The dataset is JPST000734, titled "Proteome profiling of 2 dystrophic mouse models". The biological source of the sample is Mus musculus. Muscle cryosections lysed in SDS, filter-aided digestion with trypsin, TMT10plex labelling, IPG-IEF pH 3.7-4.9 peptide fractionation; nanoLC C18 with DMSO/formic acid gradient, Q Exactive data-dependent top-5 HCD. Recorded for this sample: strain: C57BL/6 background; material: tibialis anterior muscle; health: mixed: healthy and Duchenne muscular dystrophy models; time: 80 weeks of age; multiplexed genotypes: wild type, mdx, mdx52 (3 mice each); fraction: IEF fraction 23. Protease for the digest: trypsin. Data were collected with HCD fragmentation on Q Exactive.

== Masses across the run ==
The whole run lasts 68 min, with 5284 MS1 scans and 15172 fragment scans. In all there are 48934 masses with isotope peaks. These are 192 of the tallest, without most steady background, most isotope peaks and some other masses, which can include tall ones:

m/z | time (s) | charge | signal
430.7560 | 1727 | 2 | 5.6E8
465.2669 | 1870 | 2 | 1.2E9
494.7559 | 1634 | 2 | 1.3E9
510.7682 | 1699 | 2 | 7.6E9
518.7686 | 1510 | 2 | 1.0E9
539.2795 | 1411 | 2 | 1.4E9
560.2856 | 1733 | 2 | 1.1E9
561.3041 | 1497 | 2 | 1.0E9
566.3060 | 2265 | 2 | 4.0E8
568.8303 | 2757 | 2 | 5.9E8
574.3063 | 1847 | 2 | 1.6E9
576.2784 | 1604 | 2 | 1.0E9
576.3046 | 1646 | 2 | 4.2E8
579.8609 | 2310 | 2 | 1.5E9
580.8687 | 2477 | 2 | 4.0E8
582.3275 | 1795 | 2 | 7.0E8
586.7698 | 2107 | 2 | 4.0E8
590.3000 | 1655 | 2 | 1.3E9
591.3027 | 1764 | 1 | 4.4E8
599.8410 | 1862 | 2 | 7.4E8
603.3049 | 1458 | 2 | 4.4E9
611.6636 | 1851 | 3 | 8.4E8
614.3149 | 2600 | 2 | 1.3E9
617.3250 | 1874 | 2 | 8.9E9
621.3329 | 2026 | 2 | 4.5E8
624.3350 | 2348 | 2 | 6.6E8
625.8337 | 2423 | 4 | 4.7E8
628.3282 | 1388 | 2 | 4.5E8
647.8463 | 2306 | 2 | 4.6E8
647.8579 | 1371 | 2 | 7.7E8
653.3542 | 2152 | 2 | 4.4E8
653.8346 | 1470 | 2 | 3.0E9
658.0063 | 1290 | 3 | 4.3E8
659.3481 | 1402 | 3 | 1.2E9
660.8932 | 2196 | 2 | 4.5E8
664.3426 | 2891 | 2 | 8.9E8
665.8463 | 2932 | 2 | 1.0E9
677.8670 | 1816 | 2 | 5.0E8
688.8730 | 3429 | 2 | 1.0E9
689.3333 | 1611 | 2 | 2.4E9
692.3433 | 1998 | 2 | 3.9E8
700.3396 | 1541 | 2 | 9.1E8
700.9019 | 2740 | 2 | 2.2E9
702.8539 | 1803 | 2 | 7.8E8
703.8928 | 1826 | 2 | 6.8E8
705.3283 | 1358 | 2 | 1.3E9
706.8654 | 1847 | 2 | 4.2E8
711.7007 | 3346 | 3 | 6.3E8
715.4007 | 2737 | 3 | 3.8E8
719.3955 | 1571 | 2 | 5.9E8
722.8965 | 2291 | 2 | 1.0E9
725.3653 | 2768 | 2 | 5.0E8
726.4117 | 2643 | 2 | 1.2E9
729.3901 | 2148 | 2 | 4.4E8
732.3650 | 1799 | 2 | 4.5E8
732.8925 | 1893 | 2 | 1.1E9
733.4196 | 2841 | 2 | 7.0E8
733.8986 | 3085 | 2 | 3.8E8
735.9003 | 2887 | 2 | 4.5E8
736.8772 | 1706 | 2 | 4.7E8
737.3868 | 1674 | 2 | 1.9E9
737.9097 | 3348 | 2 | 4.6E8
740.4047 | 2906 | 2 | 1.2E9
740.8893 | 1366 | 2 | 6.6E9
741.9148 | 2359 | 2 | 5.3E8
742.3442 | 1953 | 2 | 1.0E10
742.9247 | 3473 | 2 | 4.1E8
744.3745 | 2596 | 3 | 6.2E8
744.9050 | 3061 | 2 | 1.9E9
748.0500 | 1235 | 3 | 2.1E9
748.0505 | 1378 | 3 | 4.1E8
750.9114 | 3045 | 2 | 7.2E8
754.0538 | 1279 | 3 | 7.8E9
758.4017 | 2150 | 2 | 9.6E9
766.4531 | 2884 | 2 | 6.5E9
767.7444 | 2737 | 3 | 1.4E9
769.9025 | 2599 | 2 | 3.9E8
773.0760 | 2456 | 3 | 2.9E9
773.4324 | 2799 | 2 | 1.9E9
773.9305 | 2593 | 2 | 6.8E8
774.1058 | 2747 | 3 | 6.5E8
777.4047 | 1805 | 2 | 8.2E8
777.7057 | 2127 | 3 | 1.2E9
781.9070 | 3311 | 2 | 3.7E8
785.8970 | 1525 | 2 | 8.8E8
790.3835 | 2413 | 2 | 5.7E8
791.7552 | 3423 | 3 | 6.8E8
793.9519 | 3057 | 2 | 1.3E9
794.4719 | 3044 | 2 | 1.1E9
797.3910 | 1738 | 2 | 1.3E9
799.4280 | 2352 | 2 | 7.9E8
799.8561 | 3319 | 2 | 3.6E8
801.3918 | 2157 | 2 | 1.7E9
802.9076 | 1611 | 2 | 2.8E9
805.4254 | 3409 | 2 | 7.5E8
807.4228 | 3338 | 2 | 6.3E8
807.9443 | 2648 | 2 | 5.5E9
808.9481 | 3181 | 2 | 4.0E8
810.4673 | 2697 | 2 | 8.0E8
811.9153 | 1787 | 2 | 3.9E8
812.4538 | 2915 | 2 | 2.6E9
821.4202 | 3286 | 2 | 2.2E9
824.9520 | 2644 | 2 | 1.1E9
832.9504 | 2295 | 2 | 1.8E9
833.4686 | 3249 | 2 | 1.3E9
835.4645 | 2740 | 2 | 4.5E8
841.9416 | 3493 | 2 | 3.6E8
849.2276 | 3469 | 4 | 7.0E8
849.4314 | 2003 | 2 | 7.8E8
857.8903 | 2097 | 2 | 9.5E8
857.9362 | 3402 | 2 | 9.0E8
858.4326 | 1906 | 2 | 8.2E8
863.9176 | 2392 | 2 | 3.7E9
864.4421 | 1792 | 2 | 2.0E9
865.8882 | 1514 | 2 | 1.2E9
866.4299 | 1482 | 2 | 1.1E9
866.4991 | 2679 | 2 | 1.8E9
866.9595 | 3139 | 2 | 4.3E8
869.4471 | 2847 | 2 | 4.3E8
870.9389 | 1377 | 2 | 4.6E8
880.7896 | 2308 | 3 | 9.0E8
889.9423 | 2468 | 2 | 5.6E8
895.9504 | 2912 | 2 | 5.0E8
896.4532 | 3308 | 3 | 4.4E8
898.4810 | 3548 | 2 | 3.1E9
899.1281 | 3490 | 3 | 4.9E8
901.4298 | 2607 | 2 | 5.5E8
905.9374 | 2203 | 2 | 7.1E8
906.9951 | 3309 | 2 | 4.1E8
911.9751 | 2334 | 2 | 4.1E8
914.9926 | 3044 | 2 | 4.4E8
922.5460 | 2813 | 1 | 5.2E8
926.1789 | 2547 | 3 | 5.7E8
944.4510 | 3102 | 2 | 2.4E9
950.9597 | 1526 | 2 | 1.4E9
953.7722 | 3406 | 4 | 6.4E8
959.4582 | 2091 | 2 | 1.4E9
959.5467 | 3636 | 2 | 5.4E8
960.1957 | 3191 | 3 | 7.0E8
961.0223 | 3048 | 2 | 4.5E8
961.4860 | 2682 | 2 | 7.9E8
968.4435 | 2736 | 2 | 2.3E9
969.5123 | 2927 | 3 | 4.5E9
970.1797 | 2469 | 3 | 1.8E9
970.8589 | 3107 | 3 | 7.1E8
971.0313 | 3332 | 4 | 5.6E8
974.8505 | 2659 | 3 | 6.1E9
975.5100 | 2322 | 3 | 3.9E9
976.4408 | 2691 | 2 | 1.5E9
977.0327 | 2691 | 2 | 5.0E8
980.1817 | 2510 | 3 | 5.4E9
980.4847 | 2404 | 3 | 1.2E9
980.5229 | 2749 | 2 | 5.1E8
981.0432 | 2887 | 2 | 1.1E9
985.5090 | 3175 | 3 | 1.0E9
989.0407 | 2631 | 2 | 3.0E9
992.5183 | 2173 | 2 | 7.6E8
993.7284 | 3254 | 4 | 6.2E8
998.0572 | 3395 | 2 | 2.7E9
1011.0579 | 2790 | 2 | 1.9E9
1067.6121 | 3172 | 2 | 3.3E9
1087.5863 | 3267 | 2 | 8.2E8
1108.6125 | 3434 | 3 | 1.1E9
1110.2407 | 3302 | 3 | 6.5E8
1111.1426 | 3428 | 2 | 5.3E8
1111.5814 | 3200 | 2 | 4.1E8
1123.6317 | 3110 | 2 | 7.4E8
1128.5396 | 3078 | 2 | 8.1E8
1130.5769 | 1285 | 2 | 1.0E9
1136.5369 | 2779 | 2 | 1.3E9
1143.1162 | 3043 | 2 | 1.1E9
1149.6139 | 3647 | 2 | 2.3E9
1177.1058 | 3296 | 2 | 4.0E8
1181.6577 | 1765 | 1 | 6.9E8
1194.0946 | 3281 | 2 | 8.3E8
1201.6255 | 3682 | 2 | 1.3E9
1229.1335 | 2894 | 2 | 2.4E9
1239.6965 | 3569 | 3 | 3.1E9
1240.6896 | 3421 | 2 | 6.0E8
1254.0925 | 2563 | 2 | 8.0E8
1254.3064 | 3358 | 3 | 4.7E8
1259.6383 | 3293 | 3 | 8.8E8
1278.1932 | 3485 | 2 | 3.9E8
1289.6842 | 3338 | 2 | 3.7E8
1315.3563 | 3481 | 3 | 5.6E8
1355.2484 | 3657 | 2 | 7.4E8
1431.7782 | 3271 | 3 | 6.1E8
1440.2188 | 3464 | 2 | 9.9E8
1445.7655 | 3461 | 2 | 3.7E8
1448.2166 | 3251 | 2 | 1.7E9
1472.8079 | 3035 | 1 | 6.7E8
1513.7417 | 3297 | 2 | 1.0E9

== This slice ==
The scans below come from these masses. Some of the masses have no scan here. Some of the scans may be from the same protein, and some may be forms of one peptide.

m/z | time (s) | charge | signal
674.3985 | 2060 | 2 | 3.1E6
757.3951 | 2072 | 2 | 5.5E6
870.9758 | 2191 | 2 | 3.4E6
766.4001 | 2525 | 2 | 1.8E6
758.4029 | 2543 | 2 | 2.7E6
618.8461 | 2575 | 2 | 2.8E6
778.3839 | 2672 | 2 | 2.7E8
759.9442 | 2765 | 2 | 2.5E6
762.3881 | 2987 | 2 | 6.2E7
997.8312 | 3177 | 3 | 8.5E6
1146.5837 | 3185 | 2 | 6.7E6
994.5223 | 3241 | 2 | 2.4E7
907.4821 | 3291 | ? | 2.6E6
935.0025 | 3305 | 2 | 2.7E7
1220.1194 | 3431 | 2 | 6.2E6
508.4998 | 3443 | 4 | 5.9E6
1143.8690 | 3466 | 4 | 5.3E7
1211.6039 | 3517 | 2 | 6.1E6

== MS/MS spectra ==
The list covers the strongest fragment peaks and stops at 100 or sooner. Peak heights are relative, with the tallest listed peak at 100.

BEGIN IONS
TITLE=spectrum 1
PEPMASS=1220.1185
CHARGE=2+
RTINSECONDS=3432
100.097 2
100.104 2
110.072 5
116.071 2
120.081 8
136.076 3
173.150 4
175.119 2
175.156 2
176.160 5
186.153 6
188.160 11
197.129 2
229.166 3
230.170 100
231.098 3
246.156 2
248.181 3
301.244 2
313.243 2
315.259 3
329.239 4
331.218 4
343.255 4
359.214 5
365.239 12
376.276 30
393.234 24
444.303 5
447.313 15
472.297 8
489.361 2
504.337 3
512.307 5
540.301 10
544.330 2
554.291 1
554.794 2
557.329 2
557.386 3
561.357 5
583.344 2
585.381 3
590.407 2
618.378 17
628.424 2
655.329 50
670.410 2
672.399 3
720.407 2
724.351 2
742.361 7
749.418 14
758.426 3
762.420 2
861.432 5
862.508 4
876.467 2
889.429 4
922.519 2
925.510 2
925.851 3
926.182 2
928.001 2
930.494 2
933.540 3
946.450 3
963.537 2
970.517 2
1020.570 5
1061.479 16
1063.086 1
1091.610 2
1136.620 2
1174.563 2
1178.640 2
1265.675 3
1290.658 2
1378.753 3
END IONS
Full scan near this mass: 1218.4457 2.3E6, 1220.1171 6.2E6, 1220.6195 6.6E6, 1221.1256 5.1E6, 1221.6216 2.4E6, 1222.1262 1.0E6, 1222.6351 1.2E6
Leading candidate: (+229.16)-YFDSFGDLSSASAIMGNAK(+229.16)
Confidence: 99%
Lower-ranked matches: -
Explained peaks:
| m/z | ion |
|---|---|
| 120.081 | F immonium |
| 136.076 | Y immonium |
| 230.170 | intact tag |
| 365.239 | a1+ |
| 376.276 | y1+ |
| 393.234 | b1+ |
| 447.313 | y2+ |
| 512.307 | a2+ |
| 540.301 | b2+ |
| 544.330 | y3-NH3+ |
| 561.357 | y3+ |
| 618.378 | y4+ |
| 655.329 | b3+ |
| 724.351 | b4-H2O+ |
| 742.361 | b4+ |
| 749.418 | y5+ |
| 861.432 | a5+ |
| 862.508 | y6+ |
| 889.429 | b5+ |
| 933.540 | y7+ |
| 946.450 | b6+ |
| 1020.570 | y8+ |
| 1061.479 | b7+ |
| 1091.610 | y9+ |
| 1174.563 | b8+ |
| 1178.640 | y10+ |
| 1265.675 | y11+ |
| 1378.753 | y12+ |

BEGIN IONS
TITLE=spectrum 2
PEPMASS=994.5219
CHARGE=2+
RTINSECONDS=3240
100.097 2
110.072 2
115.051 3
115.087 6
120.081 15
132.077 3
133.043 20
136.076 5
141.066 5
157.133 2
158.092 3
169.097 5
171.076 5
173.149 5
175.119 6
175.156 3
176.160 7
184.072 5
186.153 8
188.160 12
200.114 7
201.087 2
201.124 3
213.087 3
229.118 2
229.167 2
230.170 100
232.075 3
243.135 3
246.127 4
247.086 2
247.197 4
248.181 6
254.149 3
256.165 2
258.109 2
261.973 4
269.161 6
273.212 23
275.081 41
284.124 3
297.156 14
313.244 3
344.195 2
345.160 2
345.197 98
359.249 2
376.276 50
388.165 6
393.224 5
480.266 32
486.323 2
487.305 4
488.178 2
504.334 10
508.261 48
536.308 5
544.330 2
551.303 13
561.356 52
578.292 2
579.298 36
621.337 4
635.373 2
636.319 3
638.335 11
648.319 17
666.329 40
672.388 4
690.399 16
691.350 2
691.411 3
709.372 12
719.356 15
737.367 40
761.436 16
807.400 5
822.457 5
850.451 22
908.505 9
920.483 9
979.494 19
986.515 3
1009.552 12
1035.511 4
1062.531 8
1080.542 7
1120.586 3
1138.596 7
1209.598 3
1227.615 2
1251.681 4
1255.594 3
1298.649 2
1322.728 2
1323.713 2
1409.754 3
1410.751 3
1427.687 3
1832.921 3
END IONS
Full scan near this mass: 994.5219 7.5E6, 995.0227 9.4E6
Leading candidate: (+229.16)-DYASALETFAEGQK(+229.16)
Confidence: 99%
Lower-ranked matches: -
Explained peaks:
| m/z | ion |
|---|---|
| 120.081 | F immonium |
| 136.076 | Y immonium |
| 201.087 | int AE |
| 230.170 | intact tag |
| 243.135 | int LE |
| 258.109 | int AEG |
| 345.197 | b1+ |
| 359.249 | y1-NH3+ |
| 376.276 | y1+ |
| 480.266 | a2+ |
| 486.323 | y2-H2O+ |
| 487.305 | y2-NH3+ |
| 504.334 | y2+ |
| 508.261 | b2+ |
| 544.330 | y3-NH3+ |
| 551.303 | a3+ |
| 561.356 | y3+ |
| 579.298 | b3+ |
| 638.335 | a4+ |
| 648.319 | b4-H2O+ |
| 666.329 | b4+ |
| 672.388 | y4-H2O+ |
| 690.399 | y4+ |
| 709.372 | a5+ |
| 719.356 | b5-H2O+ |
| 737.367 | b5+ |
| 761.436 | y5+ |
| 822.457 | a6+ |
| 850.451 | b6+ |
| 908.505 | y6+ |
| 979.494 | b7+ |
| 1009.552 | y7+ |
| 1062.531 | b8-H2O+ |
| 1080.542 | b8+ |
| 1120.586 | y8-H2O+ |
| 1138.596 | y8+ |
| 1209.598 | b9-H2O+ |
| 1227.615 | b9+ |
| 1251.681 | y9+ |
| 1298.649 | b10+ |
| 1322.728 | y10+ |
| 1409.754 | y11+ |
| 1410.751 | y11+ M+1 |
| 1427.687 | b11+ |

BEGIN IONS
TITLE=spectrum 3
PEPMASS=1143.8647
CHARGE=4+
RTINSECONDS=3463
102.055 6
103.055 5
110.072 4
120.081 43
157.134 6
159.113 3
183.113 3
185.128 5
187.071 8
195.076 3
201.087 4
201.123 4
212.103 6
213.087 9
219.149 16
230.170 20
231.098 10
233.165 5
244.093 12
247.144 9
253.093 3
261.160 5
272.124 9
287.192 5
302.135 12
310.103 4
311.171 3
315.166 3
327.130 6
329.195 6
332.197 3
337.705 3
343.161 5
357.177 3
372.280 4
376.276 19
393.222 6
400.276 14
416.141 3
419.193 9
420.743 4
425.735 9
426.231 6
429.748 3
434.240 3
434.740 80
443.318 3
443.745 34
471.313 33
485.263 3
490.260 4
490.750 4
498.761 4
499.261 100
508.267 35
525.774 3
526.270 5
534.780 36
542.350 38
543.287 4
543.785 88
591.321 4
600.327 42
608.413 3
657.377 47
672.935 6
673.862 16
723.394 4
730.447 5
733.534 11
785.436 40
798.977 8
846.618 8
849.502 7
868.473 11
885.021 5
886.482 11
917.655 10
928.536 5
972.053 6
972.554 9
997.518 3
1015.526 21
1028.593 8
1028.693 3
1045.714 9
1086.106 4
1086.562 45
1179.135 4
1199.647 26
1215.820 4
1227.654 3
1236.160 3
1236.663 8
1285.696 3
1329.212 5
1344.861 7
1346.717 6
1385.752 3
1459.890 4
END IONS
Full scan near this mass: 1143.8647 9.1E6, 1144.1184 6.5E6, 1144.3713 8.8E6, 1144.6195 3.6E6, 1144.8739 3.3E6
Leading candidate: (+229.16)-GLAADQTEALFVGDAILSVNGEDLSSATHDEAVQALK(+229.16)K(+229.16) picked at isotope +1
Confidence: 90%
Lower-ranked matches: (+229.16)-GLAADQTEALFVGDAILSVN(+0.98)GEDLSSATHDEAVQALK(+229.16)K(+229.16) - 10%
The extra dalton could be deamidation or an isotope peak.
Explained peaks, taking the likeliest candidate:
| m/z | ion |
|---|---|
| 102.055 | E immonium |
| 110.072 | H immonium |
| 120.081 | F immonium |
| 157.134 | int LA-CO |
| 183.113 | int LS-H2O |
| 185.128 | int LA |
| 187.071 | int AD |
| 201.087 | int EA |
| 201.123 | int LS |
| 213.087 | int TE-H2O |
| 219.149 | int FV-CO |
| 230.170 | intact tag |
| 231.098 | int TE |
| 233.165 | int LF-CO |
| 244.093 | int DQ |
| 247.144 | int FV |
| 253.093 | int HD |
| 261.160 | int LF |
| 272.124 | int VGD |
| 287.192 | b1+ |
| 302.135 | int TEA |
| 332.197 | int ALF |
| 343.161 | int VGDA |
| 357.177 | int GDAI |
| 372.280 | a2+ |
| 376.276 | y1+ |
| 400.276 | b2+ |
| 416.141 | int NGED |
| 419.193 | int FVGD |
| 443.318 | a3+ |
| 471.313 | b3+ |
| 542.350 | b4+ |
| 608.413 | y7++ |
| 657.377 | b5+ |
| 672.935 | y8++ |
| 730.447 | y9++ |
| 733.534 | y2+ |
| 785.436 | b6+ |
| 798.977 | y10++ |
| 846.618 | y3+ |
| 849.502 | y11++ |
| 868.473 | b7-H2O+ |
| 885.021 | y12++ |
| 886.482 | b7+ |
| 917.655 | y4+ |
| 928.536 | y13++ |
| 972.053 | y14++ |
| 972.554 | y14++ M+1 |
| 997.518 | b8-H2O+ |
| 1015.526 | b8+ |
| 1028.593 | y15++ |
| 1028.693 | y5-NH3+ |
| 1045.714 | y5+ |
| 1086.106 | y16++ |
| 1086.562 | b9+ |
| 1179.135 | y18++ |
| 1199.647 | b10+ |
| 1215.820 | y7+ |
| 1227.654 | y19-NH3++ |
| 1236.160 | y19++ |
| 1236.663 | y19++ M+1 |
| 1285.696 | y20++ |
| 1329.212 | y21++ |
| 1344.861 | y8+ |
| 1346.717 | b11+ |
| 1385.752 | y22++ |
| 1459.890 | y9+ |

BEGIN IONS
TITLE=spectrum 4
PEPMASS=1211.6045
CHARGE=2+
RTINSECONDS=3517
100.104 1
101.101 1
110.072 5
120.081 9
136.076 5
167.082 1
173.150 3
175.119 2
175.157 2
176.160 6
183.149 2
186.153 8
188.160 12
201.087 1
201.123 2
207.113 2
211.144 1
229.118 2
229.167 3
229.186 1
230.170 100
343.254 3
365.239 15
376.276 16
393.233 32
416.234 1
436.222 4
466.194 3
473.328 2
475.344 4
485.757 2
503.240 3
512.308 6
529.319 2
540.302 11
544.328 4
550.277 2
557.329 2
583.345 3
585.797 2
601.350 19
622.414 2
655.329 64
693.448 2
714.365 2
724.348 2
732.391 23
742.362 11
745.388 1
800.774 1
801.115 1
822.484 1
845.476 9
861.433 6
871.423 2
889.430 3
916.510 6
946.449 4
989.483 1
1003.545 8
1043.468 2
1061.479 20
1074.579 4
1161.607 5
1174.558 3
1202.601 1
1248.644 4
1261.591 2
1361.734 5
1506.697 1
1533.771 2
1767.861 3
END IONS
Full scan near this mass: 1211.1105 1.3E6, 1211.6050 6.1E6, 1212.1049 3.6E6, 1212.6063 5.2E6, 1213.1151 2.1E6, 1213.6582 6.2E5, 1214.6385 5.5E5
Against scan 1, this peptide measures about 17.03 Da lighter. The peaks in common include scan 1's b2+, b3+, b4+, b5+, b6+, b7+, b8+ and y1+. Shifted by that mass: that scan's y3+ to 544.328, y4+ to 601.350, y5+ to 732.391, y6+ to 845.476, y7+ to 916.510.
Leading candidate: (+229.16)-YFDSFGDLSSASAIMGN(-17.03)AK(+229.16)
Confidence: 70%
Lower-ranked matches: something unlisted - 30%
Explained peaks:
| m/z | ion |
|---|---|
| 120.081 | F immonium |
| 136.076 | Y immonium |
| 201.123 | int LS |
| 229.118 | int DL |
| 230.170 | intact tag |
| 365.239 | a1+ |
| 376.276 | y1+ |
| 393.233 | b1+ |
| 512.308 | a2+ |
| 540.302 | b2+ |
| 544.328 | y3+ |
| 601.350 | y4+ |
| 655.329 | b3+ |
| 714.365 | a4+ |
| 724.348 | b4-H2O+ |
| 732.391 | y5+ |
| 742.362 | b4+ |
| 845.476 | y6+ |
| 861.433 | a5+ |
| 871.423 | b5-H2O+ |
| 889.430 | b5+ |
| 916.510 | y7+ |
| 946.449 | b6+ |
| 1003.545 | y8+ |
| 1043.468 | b7-H2O+ |
| 1061.479 | b7+ |
| 1074.579 | y9+ |
| 1161.607 | y10+ |
| 1174.558 | b8+ |
| 1202.601 | precursor-H2O++ |
| 1248.644 | y11+ |
| 1261.591 | b9+ |
| 1361.734 | y12+ |
| 1506.697 | b12+ |
| 1533.771 | y14+ |

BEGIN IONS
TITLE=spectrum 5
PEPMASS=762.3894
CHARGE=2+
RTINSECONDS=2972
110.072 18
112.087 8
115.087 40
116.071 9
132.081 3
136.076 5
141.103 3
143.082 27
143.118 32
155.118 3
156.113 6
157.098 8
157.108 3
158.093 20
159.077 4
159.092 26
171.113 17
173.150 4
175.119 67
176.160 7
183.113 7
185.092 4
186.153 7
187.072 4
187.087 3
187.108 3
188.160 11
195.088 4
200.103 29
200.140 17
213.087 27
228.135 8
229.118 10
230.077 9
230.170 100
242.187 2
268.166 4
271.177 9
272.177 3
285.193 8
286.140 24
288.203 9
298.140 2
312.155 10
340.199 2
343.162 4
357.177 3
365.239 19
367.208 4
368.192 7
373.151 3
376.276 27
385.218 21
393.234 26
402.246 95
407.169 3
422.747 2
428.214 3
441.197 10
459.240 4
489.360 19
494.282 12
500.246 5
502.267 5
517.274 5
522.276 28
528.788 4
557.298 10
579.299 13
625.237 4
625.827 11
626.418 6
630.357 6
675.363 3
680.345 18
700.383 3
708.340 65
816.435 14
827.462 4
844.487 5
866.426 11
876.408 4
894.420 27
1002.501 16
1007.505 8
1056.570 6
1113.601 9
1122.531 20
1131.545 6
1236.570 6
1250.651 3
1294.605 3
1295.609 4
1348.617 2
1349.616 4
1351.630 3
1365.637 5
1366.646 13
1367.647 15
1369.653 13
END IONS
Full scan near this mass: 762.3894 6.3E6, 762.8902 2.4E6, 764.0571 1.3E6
Leading candidate: (+229.16)-YEGEWLDNLR
Confidence: 99%
Lower-ranked matches: -
Explained peaks:
| m/z | ion |
|---|---|
| 112.087 | R-NH3 immonium |
| 136.076 | Y immonium |
| 157.108 | y1-H2O+ |
| 158.093 | y1-NH3+ |
| 159.077 | int EG-CO |
| 159.092 | W immonium |
| 175.119 | y1+ |
| 187.072 | int EG |
| 200.140 | int NL-CO |
| 228.135 | int NL |
| 229.118 | int LD |
| 230.077 | int DN |
| 230.170 | intact tag |
| 271.177 | y2-NH3+ |
| 288.203 | y2+ |
| 343.162 | int LDN |
| 365.239 | a1+ |
| 373.151 | int GEW |
| 385.218 | y3-NH3+ |
| 393.234 | b1+ |
| 402.246 | y3+ |
| 494.282 | a2+ |
| 500.246 | y4-NH3+ |
| 517.274 | y4+ |
| 522.276 | b2+ |
| 579.299 | b3+ |
| 630.357 | y5+ |
| 680.345 | a4+ |
| 708.340 | b4+ |
| 816.435 | y6+ |
| 866.426 | a5+ |
| 876.408 | b5-H2O+ |
| 894.420 | b5+ |
| 1002.501 | y8+ |
| 1007.505 | b6+ |
| 1122.531 | b7+ |
| 1131.545 | y9+ |
| 1236.570 | b8+ |

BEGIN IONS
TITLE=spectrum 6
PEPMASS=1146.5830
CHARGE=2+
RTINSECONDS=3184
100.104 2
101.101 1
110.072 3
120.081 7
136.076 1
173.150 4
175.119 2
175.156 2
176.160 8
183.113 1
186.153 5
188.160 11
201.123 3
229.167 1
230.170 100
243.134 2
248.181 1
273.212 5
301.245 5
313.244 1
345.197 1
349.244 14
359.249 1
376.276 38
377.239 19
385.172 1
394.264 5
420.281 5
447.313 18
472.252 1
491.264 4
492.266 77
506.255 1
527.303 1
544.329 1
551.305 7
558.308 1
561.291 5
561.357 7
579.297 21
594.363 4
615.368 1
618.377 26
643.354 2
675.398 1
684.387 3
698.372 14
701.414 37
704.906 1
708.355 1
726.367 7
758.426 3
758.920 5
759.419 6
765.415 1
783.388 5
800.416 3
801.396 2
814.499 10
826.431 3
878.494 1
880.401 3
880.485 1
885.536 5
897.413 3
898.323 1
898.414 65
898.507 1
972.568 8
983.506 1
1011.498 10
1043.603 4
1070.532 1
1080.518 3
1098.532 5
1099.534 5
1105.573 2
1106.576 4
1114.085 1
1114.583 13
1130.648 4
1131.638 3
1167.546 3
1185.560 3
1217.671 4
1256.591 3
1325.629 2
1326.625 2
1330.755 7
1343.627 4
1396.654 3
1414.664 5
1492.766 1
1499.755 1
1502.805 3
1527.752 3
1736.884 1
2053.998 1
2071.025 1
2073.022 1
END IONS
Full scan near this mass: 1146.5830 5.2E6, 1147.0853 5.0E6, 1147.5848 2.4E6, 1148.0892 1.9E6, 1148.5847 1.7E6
Compared with scan 1, the neutral mass is about 147.07 Da lighter. Shared peaks include that scan's y1+, y2+, y3+ and y4+.
Leading candidate: (+229.16)-FDSFGDLSSASAIM(+15.99)GNAK(+229.16)
Confidence: 99%
Lower-ranked matches: -
Explained peaks:
| m/z | ion |
|---|---|
| 120.081 | F immonium |
| 183.113 | int LS-H2O |
| 201.123 | int LS |
| 230.170 | intact tag |
| 349.244 | a1+ |
| 359.249 | y1-NH3+ |
| 376.276 | y1+ |
| 377.239 | b1+ |
| 447.313 | y2+ |
| 492.266 | b2+ |
| 544.329 | y3-NH3+ |
| 551.305 | a3+ |
| 561.291 | b3-H2O+ |
| 561.357 | y3+ |
| 579.297 | b3+ |
| 618.377 | y4+ |
| 698.372 | a4+ |
| 701.414 | y5-CH4SO+ |
| 708.355 | b4-H2O+ |
| 726.367 | b4+ |
| 765.415 | y5+ |
| 783.388 | b5+ |
| 814.499 | y6-CH4SO+ |
| 878.494 | y6+ |
| 880.401 | b6-H2O+ |
| 885.536 | y7-CH4SO+ |
| 898.414 | b6+ |
| 972.568 | y8-CH4SO+ |
| 983.506 | a7+ |
| 1011.498 | b7+ |
| 1043.603 | y9-CH4SO+ |
| 1070.532 | a8+ |
| 1080.518 | b8-H2O+ |
| 1098.532 | b8+ |
| 1099.534 | b8+ M+1 |
| 1114.583 | precursor-CH4SO++ |
| 1167.546 | b9-H2O+ |
| 1185.560 | b9+ |
| 1217.671 | y11-CH4SO+ |
| 1256.591 | b10+ |
| 1325.629 | b11-H2O+ |
| 1326.625 | b11-H2O+ M+1 |
| 1330.755 | y12-CH4SO+ |
| 1343.627 | b11+ |
| 1396.654 | b12-H2O+ |
| 1414.664 | b12+ |
| 1499.755 | a13+ |
| 1502.805 | y14-CH4SO+ |
| 1527.752 | b13+ |

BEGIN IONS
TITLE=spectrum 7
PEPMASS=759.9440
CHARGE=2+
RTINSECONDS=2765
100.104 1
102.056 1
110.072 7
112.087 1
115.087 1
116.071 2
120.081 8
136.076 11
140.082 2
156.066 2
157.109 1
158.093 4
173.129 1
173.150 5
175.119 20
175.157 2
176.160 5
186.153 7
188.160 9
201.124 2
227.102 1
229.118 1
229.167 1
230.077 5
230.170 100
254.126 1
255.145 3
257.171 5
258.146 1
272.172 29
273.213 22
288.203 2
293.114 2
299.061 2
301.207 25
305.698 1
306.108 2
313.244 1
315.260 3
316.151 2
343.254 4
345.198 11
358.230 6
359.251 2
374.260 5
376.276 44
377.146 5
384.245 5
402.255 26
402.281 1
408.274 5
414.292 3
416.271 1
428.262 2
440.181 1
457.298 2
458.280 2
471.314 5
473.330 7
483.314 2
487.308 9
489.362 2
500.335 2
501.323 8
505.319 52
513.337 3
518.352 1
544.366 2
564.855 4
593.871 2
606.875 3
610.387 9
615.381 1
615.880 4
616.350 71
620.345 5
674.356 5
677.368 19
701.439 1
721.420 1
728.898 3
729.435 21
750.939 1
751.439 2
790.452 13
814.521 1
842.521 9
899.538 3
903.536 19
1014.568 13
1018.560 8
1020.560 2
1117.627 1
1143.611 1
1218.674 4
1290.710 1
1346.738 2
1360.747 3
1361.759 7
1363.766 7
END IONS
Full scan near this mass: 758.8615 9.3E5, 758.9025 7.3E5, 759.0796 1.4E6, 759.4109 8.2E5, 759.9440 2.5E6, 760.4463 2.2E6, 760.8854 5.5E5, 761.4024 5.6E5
Leading candidate: (+229.16)-ATVN(+0.98)LLGDEK(+229.16)
Confidence: 99%
Lower-ranked matches: -
Explained peaks:
| m/z | ion |
|---|---|
| 102.056 | E immonium |
| 173.129 | int TV-CO |
| 201.124 | int TV |
| 229.118 | int N(+0.98)L |
| 230.170 | intact tag |
| 273.213 | a1+ |
| 301.207 | b1+ |
| 316.151 | int TVN(+0.98) |
| 359.251 | y1-NH3+ |
| 374.260 | a2+ |
| 376.276 | y1+ |
| 384.245 | b2-H2O+ |
| 402.255 | b2+ |
| 473.330 | a3+ |
| 483.314 | b3-H2O+ |
| 487.308 | y2-H2O+ |
| 501.323 | b3+ |
| 505.319 | y2+ |
| 616.350 | b4+ |
| 620.345 | y3+ |
| 677.368 | y4+ |
| 701.439 | a5+ |
| 729.435 | b5+ |
| 750.939 | precursor-H2O++ |
| 751.439 | precursor-H2O++ M+1 |
| 790.452 | y5+ |
| 814.521 | a6+ |
| 842.521 | b6+ |
| 899.538 | b7+ |
| 903.536 | y6+ |
| 1014.568 | b8+ |
| 1018.560 | y7+ |
| 1117.627 | y8+ |
| 1143.611 | b9+ |
| 1218.674 | y9+ |

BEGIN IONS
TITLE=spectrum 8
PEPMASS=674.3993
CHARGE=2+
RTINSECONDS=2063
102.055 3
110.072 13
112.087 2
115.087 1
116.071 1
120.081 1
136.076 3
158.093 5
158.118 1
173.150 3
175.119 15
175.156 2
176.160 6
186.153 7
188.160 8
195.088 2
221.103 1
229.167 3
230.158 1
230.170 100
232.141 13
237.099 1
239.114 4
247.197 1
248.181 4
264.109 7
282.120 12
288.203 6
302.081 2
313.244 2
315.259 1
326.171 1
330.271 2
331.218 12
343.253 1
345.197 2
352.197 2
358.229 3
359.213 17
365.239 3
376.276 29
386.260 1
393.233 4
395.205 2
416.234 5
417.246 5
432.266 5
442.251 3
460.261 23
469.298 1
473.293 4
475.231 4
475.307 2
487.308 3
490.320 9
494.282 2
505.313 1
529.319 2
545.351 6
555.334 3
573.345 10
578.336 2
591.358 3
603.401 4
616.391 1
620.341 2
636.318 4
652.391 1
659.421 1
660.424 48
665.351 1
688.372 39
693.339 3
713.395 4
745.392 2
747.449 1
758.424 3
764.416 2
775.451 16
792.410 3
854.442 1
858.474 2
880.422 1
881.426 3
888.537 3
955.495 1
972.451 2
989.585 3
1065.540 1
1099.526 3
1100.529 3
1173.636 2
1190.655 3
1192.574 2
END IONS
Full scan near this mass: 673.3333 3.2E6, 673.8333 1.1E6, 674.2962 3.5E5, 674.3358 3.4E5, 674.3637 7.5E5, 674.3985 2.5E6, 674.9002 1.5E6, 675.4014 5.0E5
Leading candidate: (+229.16)-ETIN(+0.98)GLNK(+229.16)
Confidence: 99%
Lower-ranked matches: -
Explained peaks:
| m/z | ion |
|---|---|
| 102.055 | E immonium |
| 230.170 | intact tag |
| 331.218 | a1+ |
| 359.213 | b1+ |
| 376.276 | y1+ |
| 432.266 | a2+ |
| 442.251 | b2-H2O+ |
| 460.261 | b2+ |
| 473.293 | y2-NH3+ |
| 490.320 | y2+ |
| 545.351 | a3+ |
| 555.334 | b3-H2O+ |
| 573.345 | b3+ |
| 603.401 | y3+ |
| 660.424 | y4+ |
| 688.372 | b4+ |
| 745.392 | b5+ |
| 758.424 | y5-NH3+ |
| 775.451 | y5+ |
| 858.474 | b6+ |
| 888.537 | y6+ |
| 955.495 | b7-NH3+ |
| 989.585 | y7+ |

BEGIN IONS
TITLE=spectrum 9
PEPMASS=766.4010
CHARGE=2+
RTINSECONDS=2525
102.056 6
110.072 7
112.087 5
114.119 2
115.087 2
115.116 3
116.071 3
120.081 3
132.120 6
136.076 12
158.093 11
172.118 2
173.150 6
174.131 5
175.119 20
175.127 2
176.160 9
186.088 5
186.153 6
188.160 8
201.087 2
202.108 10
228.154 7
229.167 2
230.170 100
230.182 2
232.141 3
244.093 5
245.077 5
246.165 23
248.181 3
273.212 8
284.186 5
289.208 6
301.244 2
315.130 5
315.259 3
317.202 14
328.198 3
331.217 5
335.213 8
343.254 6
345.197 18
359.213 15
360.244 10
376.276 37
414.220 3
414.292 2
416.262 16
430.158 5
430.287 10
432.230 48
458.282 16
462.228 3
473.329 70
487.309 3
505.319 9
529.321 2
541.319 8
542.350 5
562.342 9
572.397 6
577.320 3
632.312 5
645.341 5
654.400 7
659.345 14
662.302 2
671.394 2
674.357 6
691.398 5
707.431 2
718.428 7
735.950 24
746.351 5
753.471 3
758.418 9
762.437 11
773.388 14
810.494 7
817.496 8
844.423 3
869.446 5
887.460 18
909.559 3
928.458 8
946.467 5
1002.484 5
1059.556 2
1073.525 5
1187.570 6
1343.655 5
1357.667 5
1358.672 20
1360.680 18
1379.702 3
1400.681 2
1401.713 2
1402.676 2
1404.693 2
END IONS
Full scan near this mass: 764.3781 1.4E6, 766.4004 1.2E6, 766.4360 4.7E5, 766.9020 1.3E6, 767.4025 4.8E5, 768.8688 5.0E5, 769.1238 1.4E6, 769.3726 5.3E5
Leading candidate: (+229.16)-VNSDEVGGEALGR
Confidence: 90%
Lower-ranked matches: -
Explained peaks:
| m/z | ion |
|---|---|
| 102.056 | E immonium |
| 112.087 | R-NH3 immonium |
| 158.093 | y1-NH3+ |
| 175.119 | y1+ |
| 230.170 | intact tag |
| 232.141 | y2+ |
| 301.244 | a1+ |
| 328.198 | y3-NH3+ |
| 416.262 | y4+ |
| 645.341 | b4+ |
| 659.345 | y7+ |
| 758.418 | y8+ |
| 869.446 | y9-H2O+ |
| 887.460 | y9+ |
| 1002.484 | y10+ |
| 1187.570 | b10+ |
| 1357.667 | b12+ |

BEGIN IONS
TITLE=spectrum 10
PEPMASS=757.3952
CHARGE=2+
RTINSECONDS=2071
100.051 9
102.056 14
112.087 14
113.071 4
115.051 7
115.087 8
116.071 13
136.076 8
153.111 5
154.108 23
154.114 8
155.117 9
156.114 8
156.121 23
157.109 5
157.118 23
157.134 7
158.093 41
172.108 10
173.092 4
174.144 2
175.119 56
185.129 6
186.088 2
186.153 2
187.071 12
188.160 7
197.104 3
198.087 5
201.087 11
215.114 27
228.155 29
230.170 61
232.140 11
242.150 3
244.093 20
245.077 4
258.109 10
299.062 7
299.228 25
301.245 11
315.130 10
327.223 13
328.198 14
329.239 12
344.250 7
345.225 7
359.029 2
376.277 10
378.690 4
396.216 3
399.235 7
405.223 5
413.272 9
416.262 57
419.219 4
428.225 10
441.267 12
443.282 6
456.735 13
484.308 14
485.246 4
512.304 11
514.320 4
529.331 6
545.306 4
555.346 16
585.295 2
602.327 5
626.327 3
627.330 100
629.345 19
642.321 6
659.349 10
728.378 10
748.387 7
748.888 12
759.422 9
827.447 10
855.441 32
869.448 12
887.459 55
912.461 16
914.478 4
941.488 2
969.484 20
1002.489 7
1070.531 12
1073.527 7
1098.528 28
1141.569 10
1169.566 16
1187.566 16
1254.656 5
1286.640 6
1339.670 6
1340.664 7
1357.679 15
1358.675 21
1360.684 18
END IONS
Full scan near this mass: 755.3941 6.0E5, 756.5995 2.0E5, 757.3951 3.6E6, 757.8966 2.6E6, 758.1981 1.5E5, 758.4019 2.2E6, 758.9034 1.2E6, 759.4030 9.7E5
Relative to scan 9, the neutral mass is about 18.01 Da lighter. Shared peaks include that scan's y1+, y2+, y4+, y7+, y9+ and y10+. Moved by the same mass: scan 9's b4+ to 627.330, b10+ to 1169.566, b12+ to 1339.670.
Leading candidate: (+229.16)-VNS(-18.01)DEVGGEALGR
Confidence: 85%
Lower-ranked matches: (+229.16)-VNSD(-18.01)EVGGEALGR - 5%
These differ only in where the modification sits.
Explained peaks, taking the likeliest candidate:
| m/z | ion |
|---|---|
| 102.056 | E immonium |
| 112.087 | R-NH3 immonium |
| 115.051 | int GG |
| 157.109 | y1-H2O+ |
| 157.134 | int AL-CO |
| 158.093 | y1-NH3+ |
| 173.092 | int EA-CO |
| 175.119 | y1+ |
| 185.129 | int AL |
| 187.071 | int GE |
| 201.087 | int EA |
| 215.114 | y2-NH3+ |
| 230.170 | intact tag |
| 232.140 | y2+ |
| 242.150 | int ALG |
| 244.093 | int GGE |
| 245.077 | int DE |
| 258.109 | int GEA |
| 301.245 | a1+ |
| 315.130 | int GGEA |
| 328.198 | y3-NH3+ |
| 329.239 | b1+ |
| 345.225 | y3+ |
| 399.235 | y4-NH3+ |
| 416.262 | y4+ |
| 443.282 | b2+ |
| 484.308 | a3+ |
| 512.304 | b3+ |
| 545.306 | y5+ |
| 585.295 | y6-NH3+ |
| 602.327 | y6+ |
| 627.330 | b4+ |
| 642.321 | y7-NH3+ |
| 659.349 | y7+ |
| 748.387 | precursor-H2O++ |
| 748.888 | precursor-NH3++ |
| 827.447 | a6+ |
| 855.441 | b6+ |
| 869.448 | y9-H2O+ |
| 887.459 | y9+ |
| 912.461 | b7+ |
| 941.488 | a8+ |
| 969.484 | b8+ |
| 1002.489 | y10+ |
| 1070.531 | a9+ |
| 1098.528 | b9+ |
| 1141.569 | a10+ |
| 1169.566 | b10+ |
| 1339.670 | b12+ |
| 1340.664 | b12+ M+1 |

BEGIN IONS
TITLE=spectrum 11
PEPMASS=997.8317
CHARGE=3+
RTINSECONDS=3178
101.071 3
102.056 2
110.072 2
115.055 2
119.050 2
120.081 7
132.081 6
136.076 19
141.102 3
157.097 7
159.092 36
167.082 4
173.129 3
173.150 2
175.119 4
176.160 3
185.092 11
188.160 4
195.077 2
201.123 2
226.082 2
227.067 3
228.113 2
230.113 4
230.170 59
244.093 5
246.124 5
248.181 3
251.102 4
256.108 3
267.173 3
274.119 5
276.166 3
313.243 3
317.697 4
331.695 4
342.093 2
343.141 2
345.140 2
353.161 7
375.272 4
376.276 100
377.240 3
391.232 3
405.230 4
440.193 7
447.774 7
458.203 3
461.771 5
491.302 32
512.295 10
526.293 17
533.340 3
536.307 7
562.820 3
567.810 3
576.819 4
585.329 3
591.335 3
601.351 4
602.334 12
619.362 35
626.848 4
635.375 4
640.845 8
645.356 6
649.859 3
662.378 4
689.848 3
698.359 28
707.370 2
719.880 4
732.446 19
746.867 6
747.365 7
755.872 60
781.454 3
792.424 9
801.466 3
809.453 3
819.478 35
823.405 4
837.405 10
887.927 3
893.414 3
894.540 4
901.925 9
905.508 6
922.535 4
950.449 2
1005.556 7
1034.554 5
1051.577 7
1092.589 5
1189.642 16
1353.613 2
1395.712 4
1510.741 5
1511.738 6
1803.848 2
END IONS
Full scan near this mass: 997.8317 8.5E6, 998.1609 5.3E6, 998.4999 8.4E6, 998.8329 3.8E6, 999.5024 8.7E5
Leading candidate: (+229.16)-FREFLETQDDYEPSWSLQDK(+229.16)
Confidence: 99%
Lower-ranked matches: -
Explained peaks:
| m/z | ion |
|---|---|
| 101.071 | Q immonium |
| 102.056 | E immonium |
| 120.081 | F immonium |
| 136.076 | Y immonium |
| 157.097 | int PS-CO |
| 159.092 | W immonium |
| 167.082 | int PS-H2O |
| 173.129 | int SL-CO |
| 185.092 | int PS |
| 201.123 | int SL |
| 230.113 | int TQ |
| 230.170 | intact tag |
| 244.093 | int QD |
| 246.124 | int SW-CO |
| 256.108 | int SW-H2O |
| 267.173 | b2++ |
| 274.119 | int SW |
| 331.695 | b3++ |
| 345.140 | int TQD |
| 376.276 | y1+ |
| 377.240 | b1+ |
| 405.230 | b4++ |
| 458.203 | int PSWS |
| 461.771 | b5++ |
| 491.302 | y2+ |
| 526.293 | b6++ |
| 533.340 | b2+ |
| 567.810 | b7-H2O++ |
| 576.819 | b7++ |
| 601.351 | y3-H2O+ |
| 602.334 | y3-NH3+ |
| 619.362 | y3+ |
| 640.845 | b8++ |
| 645.356 | b3-NH3+ |
| 662.378 | b3+ |
| 689.848 | b9-NH3++ |
| 698.359 | b9++ |
| 732.446 | y4+ |
| 746.867 | b10-H2O++ |
| 747.365 | b10-NH3++ |
| 755.872 | b10++ |
| 781.454 | a4+ |
| 792.424 | b4-NH3+ |
| 801.466 | y5-H2O+ |
| 809.453 | b4+ |
| 819.478 | y5+ |
| 837.405 | b11++ |
| 893.414 | b12-NH3++ |
| 894.540 | a5+ |
| 901.925 | b12++ |
| 905.508 | b5-NH3+ |
| 922.535 | b5+ |
| 950.449 | b13++ |
| 1005.556 | y6+ |
| 1034.554 | b6-NH3+ |
| 1051.577 | b6+ |
| 1092.589 | y7+ |
| 1189.642 | y8+ |
| 1395.712 | b9+ |
| 1510.741 | b10+ |
| 1511.738 | b10+ M+1 |

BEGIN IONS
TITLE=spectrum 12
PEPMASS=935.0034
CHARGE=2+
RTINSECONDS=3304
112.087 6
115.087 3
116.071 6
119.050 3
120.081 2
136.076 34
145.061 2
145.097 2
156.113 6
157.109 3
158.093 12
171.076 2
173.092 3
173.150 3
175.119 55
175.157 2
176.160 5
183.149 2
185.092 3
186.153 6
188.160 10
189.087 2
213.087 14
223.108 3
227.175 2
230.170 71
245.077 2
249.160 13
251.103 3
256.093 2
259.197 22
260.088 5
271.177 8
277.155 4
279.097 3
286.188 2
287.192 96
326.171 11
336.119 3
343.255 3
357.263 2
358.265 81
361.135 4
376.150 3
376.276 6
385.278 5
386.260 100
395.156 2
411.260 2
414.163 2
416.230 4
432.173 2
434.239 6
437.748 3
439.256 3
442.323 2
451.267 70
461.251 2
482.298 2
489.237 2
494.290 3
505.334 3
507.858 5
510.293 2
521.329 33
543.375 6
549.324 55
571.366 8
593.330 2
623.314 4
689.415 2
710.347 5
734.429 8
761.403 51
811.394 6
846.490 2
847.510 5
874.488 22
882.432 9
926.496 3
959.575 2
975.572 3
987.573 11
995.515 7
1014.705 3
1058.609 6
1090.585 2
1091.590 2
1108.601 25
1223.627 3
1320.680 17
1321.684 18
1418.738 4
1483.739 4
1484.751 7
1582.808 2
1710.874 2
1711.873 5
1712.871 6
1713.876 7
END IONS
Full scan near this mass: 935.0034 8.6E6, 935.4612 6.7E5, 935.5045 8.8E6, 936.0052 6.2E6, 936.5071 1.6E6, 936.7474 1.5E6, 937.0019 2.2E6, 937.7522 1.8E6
Leading candidate: (+229.16)-GVYPDLLATSGDYLR
Confidence: 99%
Lower-ranked matches: -
Explained peaks:
| m/z | ion |
|---|---|
| 112.087 | R-NH3 immonium |
| 136.076 | Y immonium |
| 145.061 | int SG |
| 145.097 | int AT-CO |
| 157.109 | y1-H2O+ |
| 158.093 | y1-NH3+ |
| 171.076 | int TS-H2O |
| 173.092 | int AT |
| 175.119 | y1+ |
| 185.092 | int PD-CO |
| 189.087 | int TS |
| 213.087 | int PD |
| 227.175 | int LL |
| 230.170 | intact tag |
| 249.160 | int YL-CO |
| 251.103 | int DY-CO |
| 259.197 | a1+ |
| 260.088 | int SGD |
| 271.177 | y2-NH3+ |
| 277.155 | int YL |
| 279.097 | int DY |
| 287.192 | b1+ |
| 326.171 | int PDL |
| 336.119 | int GDY |
| 358.265 | a2+ |
| 361.135 | int TSGD |
| 376.150 | int YPD |
| 386.260 | b2+ |
| 434.239 | y3-NH3+ |
| 439.256 | int PDLL |
| 451.267 | y3+ |
| 489.237 | int YPDL |
| 510.293 | int PDLLA |
| 521.329 | a3+ |
| 549.324 | b3+ |
| 623.314 | y5+ |
| 710.347 | y6+ |
| 761.403 | b5+ |
| 811.394 | y7+ |
| 846.490 | a6+ |
| 874.488 | b6+ |
| 882.432 | y8+ |
| 926.496 | precursor-NH3++ |
| 959.575 | a7+ |
| 987.573 | b7+ |
| 995.515 | y9+ |
| 1058.609 | b8+ |
| 1090.585 | y10-H2O+ |
| 1091.590 | y10-H2O+ M+1 |
| 1108.601 | y10+ |
| 1223.627 | y11+ |
| 1320.680 | y12+ |
| 1321.684 | y12+ M+1 |
| 1418.738 | b12+ |
| 1483.739 | y13+ |
| 1484.751 | y13+ M+1 |
| 1582.808 | y14+ |

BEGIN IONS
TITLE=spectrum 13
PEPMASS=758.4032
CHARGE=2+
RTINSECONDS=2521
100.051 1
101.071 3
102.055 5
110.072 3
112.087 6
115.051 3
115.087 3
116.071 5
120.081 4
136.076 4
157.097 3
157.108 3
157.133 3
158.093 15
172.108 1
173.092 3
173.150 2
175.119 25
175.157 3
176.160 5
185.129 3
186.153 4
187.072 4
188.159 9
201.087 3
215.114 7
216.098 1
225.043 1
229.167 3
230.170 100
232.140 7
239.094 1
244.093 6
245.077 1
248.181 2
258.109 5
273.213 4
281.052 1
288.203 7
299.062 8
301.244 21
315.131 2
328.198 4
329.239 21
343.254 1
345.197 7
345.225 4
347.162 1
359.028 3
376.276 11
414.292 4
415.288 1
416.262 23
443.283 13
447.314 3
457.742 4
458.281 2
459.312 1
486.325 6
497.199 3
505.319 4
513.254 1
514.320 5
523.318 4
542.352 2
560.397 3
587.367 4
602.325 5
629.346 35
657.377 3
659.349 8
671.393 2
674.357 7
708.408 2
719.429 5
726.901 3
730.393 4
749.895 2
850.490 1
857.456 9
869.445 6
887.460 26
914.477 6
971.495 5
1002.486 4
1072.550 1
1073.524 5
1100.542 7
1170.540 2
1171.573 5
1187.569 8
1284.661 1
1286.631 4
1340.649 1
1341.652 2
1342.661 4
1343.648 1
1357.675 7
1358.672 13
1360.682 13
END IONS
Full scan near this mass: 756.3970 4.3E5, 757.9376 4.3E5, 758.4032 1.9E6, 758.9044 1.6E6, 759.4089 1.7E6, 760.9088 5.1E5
Leading candidate: (+229.16)-VNADEVGGEALGR
Confidence: 99%
Lower-ranked matches: -
Explained peaks:
| m/z | ion |
|---|---|
| 102.055 | E immonium |
| 112.087 | R-NH3 immonium |
| 115.051 | int GG |
| 157.097 | int VG |
| 157.108 | y1-H2O+ |
| 157.133 | int AL-CO |
| 158.093 | y1-NH3+ |
| 173.092 | int EA-CO |
| 175.119 | y1+ |
| 185.129 | int AL |
| 187.072 | int AD |
| 201.087 | int EA |
| 215.114 | y2-NH3+ |
| 230.170 | intact tag |
| 232.140 | y2+ |
| 244.093 | int GGE |
| 245.077 | int DE |
| 258.109 | int GEA |
| 301.244 | a1+ |
| 315.131 | int GGEA |
| 328.198 | y3-NH3+ |
| 329.239 | b1+ |
| 345.225 | y3+ |
| 415.288 | a2+ |
| 416.262 | y4+ |
| 443.283 | b2+ |
| 486.325 | a3+ |
| 514.320 | b3+ |
| 602.325 | y6+ |
| 629.346 | b4+ |
| 659.349 | y7+ |
| 749.895 | precursor-NH3++ |
| 857.456 | b6+ |
| 869.445 | y9-H2O+ |
| 887.460 | y9+ |
| 914.477 | b7+ |
| 971.495 | b8+ |
| 1002.486 | y10+ |
| 1072.550 | a9+ |
| 1073.524 | y11+ |
| 1100.542 | b9+ |
| 1170.540 | y12-NH3+ |
| 1171.573 | b10+ |
| 1187.569 | y12+ |
| 1284.661 | b11+ |

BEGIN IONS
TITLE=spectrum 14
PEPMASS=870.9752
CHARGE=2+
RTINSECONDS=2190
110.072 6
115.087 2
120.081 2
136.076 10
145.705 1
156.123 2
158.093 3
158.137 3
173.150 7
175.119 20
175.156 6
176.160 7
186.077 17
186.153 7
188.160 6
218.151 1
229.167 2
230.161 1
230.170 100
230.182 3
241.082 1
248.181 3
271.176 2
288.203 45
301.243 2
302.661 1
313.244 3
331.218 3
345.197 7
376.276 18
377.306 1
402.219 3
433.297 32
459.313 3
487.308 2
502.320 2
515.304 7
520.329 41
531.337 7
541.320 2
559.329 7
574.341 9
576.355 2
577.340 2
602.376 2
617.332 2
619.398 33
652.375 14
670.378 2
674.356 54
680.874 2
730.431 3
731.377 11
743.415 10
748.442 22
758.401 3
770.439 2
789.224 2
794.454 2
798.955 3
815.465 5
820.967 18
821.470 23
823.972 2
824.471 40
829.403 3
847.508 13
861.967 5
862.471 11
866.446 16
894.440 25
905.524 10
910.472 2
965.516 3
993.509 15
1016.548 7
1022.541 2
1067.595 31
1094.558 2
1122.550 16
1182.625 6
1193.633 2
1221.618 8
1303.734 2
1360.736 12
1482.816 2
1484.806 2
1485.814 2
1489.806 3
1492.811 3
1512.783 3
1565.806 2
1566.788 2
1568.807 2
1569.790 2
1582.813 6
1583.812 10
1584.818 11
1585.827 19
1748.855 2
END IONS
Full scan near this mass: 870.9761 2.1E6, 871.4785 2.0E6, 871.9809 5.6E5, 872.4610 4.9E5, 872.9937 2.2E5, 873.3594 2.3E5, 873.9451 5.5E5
Leading candidate: (+229.16)-TK(+100.02)DGYVEVSGK(+229.16)
Confidence: 90%
Lower-ranked matches: -
Explained peaks:
| m/z | ion |
|---|---|
| 136.076 | Y immonium |
| 230.170 | intact tag |
| 331.218 | b1+ |
| 376.276 | y1+ |
| 433.297 | y2+ |
| 502.320 | y3-H2O+ |
| 520.329 | y3+ |
| 531.337 | a2+ |
| 541.320 | b2-H2O+ |
| 559.329 | b2+ |
| 602.376 | y4-NH3+ |
| 619.398 | y4+ |
| 674.356 | b3+ |
| 730.431 | y5-H2O+ |
| 731.377 | b4+ |
| 748.442 | y5+ |
| 847.508 | y6+ |
| 861.967 | precursor-H2O++ |
| 862.471 | precursor-H2O++ M+1 |
| 866.446 | a5+ |
| 894.440 | b5+ |
| 965.516 | a6+ |
| 993.509 | b6+ |
| 1067.595 | y8+ |
| 1094.558 | a7+ |
| 1122.550 | b7+ |
| 1182.625 | y9+ |
| 1193.633 | a8+ |
| 1221.618 | b8+ |

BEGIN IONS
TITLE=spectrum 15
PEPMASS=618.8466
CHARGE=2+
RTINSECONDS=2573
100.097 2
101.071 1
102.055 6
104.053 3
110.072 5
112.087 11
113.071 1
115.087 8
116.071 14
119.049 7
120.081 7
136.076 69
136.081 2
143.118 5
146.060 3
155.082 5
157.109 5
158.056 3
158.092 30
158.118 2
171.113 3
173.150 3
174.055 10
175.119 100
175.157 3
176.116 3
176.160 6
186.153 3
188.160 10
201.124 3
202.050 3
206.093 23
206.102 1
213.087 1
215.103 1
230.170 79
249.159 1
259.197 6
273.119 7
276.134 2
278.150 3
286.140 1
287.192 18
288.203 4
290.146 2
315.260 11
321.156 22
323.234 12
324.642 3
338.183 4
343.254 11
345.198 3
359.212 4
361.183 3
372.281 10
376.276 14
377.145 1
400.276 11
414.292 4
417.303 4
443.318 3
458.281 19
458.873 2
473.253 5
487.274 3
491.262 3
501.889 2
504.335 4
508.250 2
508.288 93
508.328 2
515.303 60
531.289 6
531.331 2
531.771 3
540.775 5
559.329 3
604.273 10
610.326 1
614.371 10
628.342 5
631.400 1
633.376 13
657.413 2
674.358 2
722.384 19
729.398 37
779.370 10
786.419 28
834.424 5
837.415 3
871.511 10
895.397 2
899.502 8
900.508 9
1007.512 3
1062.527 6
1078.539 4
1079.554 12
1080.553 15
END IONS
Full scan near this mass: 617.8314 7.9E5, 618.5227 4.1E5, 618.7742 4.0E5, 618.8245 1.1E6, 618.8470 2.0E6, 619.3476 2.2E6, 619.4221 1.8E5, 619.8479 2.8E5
Leading candidate: (+229.16)-GLDVDGIYR
Confidence: 99%
Lower-ranked matches: -
Explained peaks:
| m/z | ion |
|---|---|
| 112.087 | R-NH3 immonium |
| 136.076 | Y immonium |
| 143.118 | int GI-CO |
| 157.109 | y1-H2O+ |
| 158.092 | y1-NH3+ |
| 171.113 | int GI |
| 175.119 | y1+ |
| 215.103 | int DV |
| 230.170 | intact tag |
| 259.197 | a1+ |
| 286.140 | int DGI |
| 287.192 | b1+ |
| 321.156 | y2-NH3+ |
| 338.183 | y2+ |
| 372.281 | a2+ |
| 400.276 | b2+ |
| 491.262 | y4-NH3+ |
| 508.288 | y4+ |
| 515.303 | b3+ |
| 610.326 | precursor-NH3++ |
| 614.371 | b4+ |
| 722.384 | y6+ |
| 729.398 | b5+ |
| 786.419 | b6+ |
| 837.415 | y7+ |
| 871.511 | a7+ |
| 899.502 | b7+ |

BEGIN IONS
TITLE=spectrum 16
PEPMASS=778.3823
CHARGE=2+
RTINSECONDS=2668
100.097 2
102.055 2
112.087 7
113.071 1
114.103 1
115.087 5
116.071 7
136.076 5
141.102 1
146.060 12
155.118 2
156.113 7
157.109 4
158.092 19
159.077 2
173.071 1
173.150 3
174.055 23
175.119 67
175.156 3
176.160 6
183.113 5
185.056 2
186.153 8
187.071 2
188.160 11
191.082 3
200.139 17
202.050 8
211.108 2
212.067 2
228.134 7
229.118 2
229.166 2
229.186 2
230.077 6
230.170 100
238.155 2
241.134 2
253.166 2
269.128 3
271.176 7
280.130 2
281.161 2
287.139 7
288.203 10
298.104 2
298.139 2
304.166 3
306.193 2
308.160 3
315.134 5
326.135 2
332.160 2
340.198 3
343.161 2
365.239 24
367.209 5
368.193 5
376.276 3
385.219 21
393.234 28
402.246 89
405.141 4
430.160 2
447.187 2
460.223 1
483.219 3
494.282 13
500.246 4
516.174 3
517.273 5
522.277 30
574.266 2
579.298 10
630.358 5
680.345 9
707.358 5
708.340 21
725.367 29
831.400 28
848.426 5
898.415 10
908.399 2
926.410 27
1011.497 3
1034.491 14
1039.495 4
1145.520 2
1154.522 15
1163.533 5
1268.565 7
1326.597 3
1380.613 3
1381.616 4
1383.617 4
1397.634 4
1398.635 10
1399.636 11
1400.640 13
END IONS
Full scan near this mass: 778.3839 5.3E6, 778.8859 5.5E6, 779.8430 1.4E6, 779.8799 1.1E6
Compared with scan 5, this peptide measures about 31.99 Da heavier. Shared peaks include that scan's b2+, b3+, b4+, y1+, y2+, y3+, y4+ and y5+. Shifted by that mass: scan 5's b5+ to 926.410, b6+ to 1039.495, b7+ to 1154.522, b8+ to 1268.565, y6+ to 848.426.
Leading candidate: (+229.16)-YEGEW(+31.99)LDNLR
Confidence: 90%
Lower-ranked matches: -
Explained peaks:
| m/z | ion |
|---|---|
| 102.055 | E immonium |
| 112.087 | R-NH3 immonium |
| 136.076 | Y immonium |
| 157.109 | y1-H2O+ |
| 158.092 | y1-NH3+ |
| 159.077 | int EG-CO |
| 175.119 | y1+ |
| 187.071 | int EG |
| 200.139 | int NL-CO |
| 228.134 | int NL |
| 229.118 | int LD |
| 230.077 | int DN |
| 230.170 | intact tag |
| 271.176 | y2-NH3+ |
| 288.203 | y2+ |
| 304.166 | int W(+31.99)L-CO |
| 332.160 | int W(+31.99)L |
| 343.161 | int LDN |
| 365.239 | a1+ |
| 385.219 | y3-NH3+ |
| 393.234 | b1+ |
| 402.246 | y3+ |
| 405.141 | int GEW(+31.99) |
| 447.187 | int W(+31.99)LD |
| 494.282 | a2+ |
| 500.246 | y4-NH3+ |
| 517.273 | y4+ |
| 522.277 | b2+ |
| 579.298 | b3+ |
| 630.358 | y5+ |
| 680.345 | a4+ |
| 708.340 | b4+ |
| 831.400 | y6-NH3+ |
| 848.426 | y6+ |
| 898.415 | a5+ |
| 908.399 | b5-H2O+ |
| 926.410 | b5+ |
| 1011.497 | a6+ |
| 1034.491 | y8+ |
| 1039.495 | b6+ |
| 1145.520 | y9-H2O+ |
| 1154.522 | b7+ |
| 1163.533 | y9+ |
| 1268.565 | b8+ |

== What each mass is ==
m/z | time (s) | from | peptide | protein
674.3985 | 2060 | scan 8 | (+229.16)-ETIN(+0.98)GLNK(+229.16) | Ngly1
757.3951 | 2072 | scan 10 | (+229.16)-VNS(-18.01)DEVGGEALGR (site uncertain) | Hbb-b1 (or a close relative)
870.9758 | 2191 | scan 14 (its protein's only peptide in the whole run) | (+229.16)-TK(+100.02)DGYVEVSGK(+229.16) | Hspb8 (rests on one peptide)
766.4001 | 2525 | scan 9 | (+229.16)-VNSDEVGGEALGR | Hbb-b1 (or a close relative)
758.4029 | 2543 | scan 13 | (+229.16)-VNADEVGGEALGR | a variant or close relative of Hbb-b1
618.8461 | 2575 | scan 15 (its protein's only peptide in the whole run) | (+229.16)-GLDVDGIYR | Arhgap12 (or a close relative) (rests on one peptide)
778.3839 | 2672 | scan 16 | (+229.16)-YEGEW(+31.99)LDNLR | Jph2
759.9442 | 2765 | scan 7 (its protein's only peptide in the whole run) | (+229.16)-ATVN(+0.98)LLGDEK(+229.16) | Reep5 (rests on one peptide)
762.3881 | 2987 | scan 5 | (+229.16)-YEGEWLDNLR | Jph2
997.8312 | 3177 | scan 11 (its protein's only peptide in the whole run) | (+229.16)-FREFLETQDDYEPSWSLQDK(+229.16) | Arfgap1 (rests on one peptide)
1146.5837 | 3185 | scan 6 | (+229.16)-FDSFGDLSSASAIM(+15.99)GNAK(+229.16) | Hbb-b1 (or a close relative)
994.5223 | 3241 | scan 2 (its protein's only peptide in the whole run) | (+229.16)-DYASALETFAEGQK(+229.16) | Sugt1 (rests on one peptide)
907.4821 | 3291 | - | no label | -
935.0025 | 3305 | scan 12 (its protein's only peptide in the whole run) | (+229.16)-GVYPDLLATSGDYLR | Dcaf7 (rests on one peptide)
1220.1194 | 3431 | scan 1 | (+229.16)-YFDSFGDLSSASAIMGNAK(+229.16) | Hbb-b1 (or a close relative)
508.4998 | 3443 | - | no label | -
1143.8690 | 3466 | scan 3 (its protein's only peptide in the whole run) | (+229.16)-GLAADQTEALFVGDAILSVNGEDLSSATHDEAVQALK(+229.16)K(+229.16) picked at isotope +1 | Snta1 (rests on one peptide)
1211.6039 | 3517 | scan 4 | (+229.16)-YFDSFGDLSSASAIMGN(-17.03)AK(+229.16) (uncertain) | Hbb-b1 (or a close relative), if the peptide is right

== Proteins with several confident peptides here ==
- Scans 1, 6, 9, 10 and 13: 4 peptides of Hemoglobin subunit beta-1 (Hbb-b1, P02088) or of its close relatives. Scan 4 may belong here too.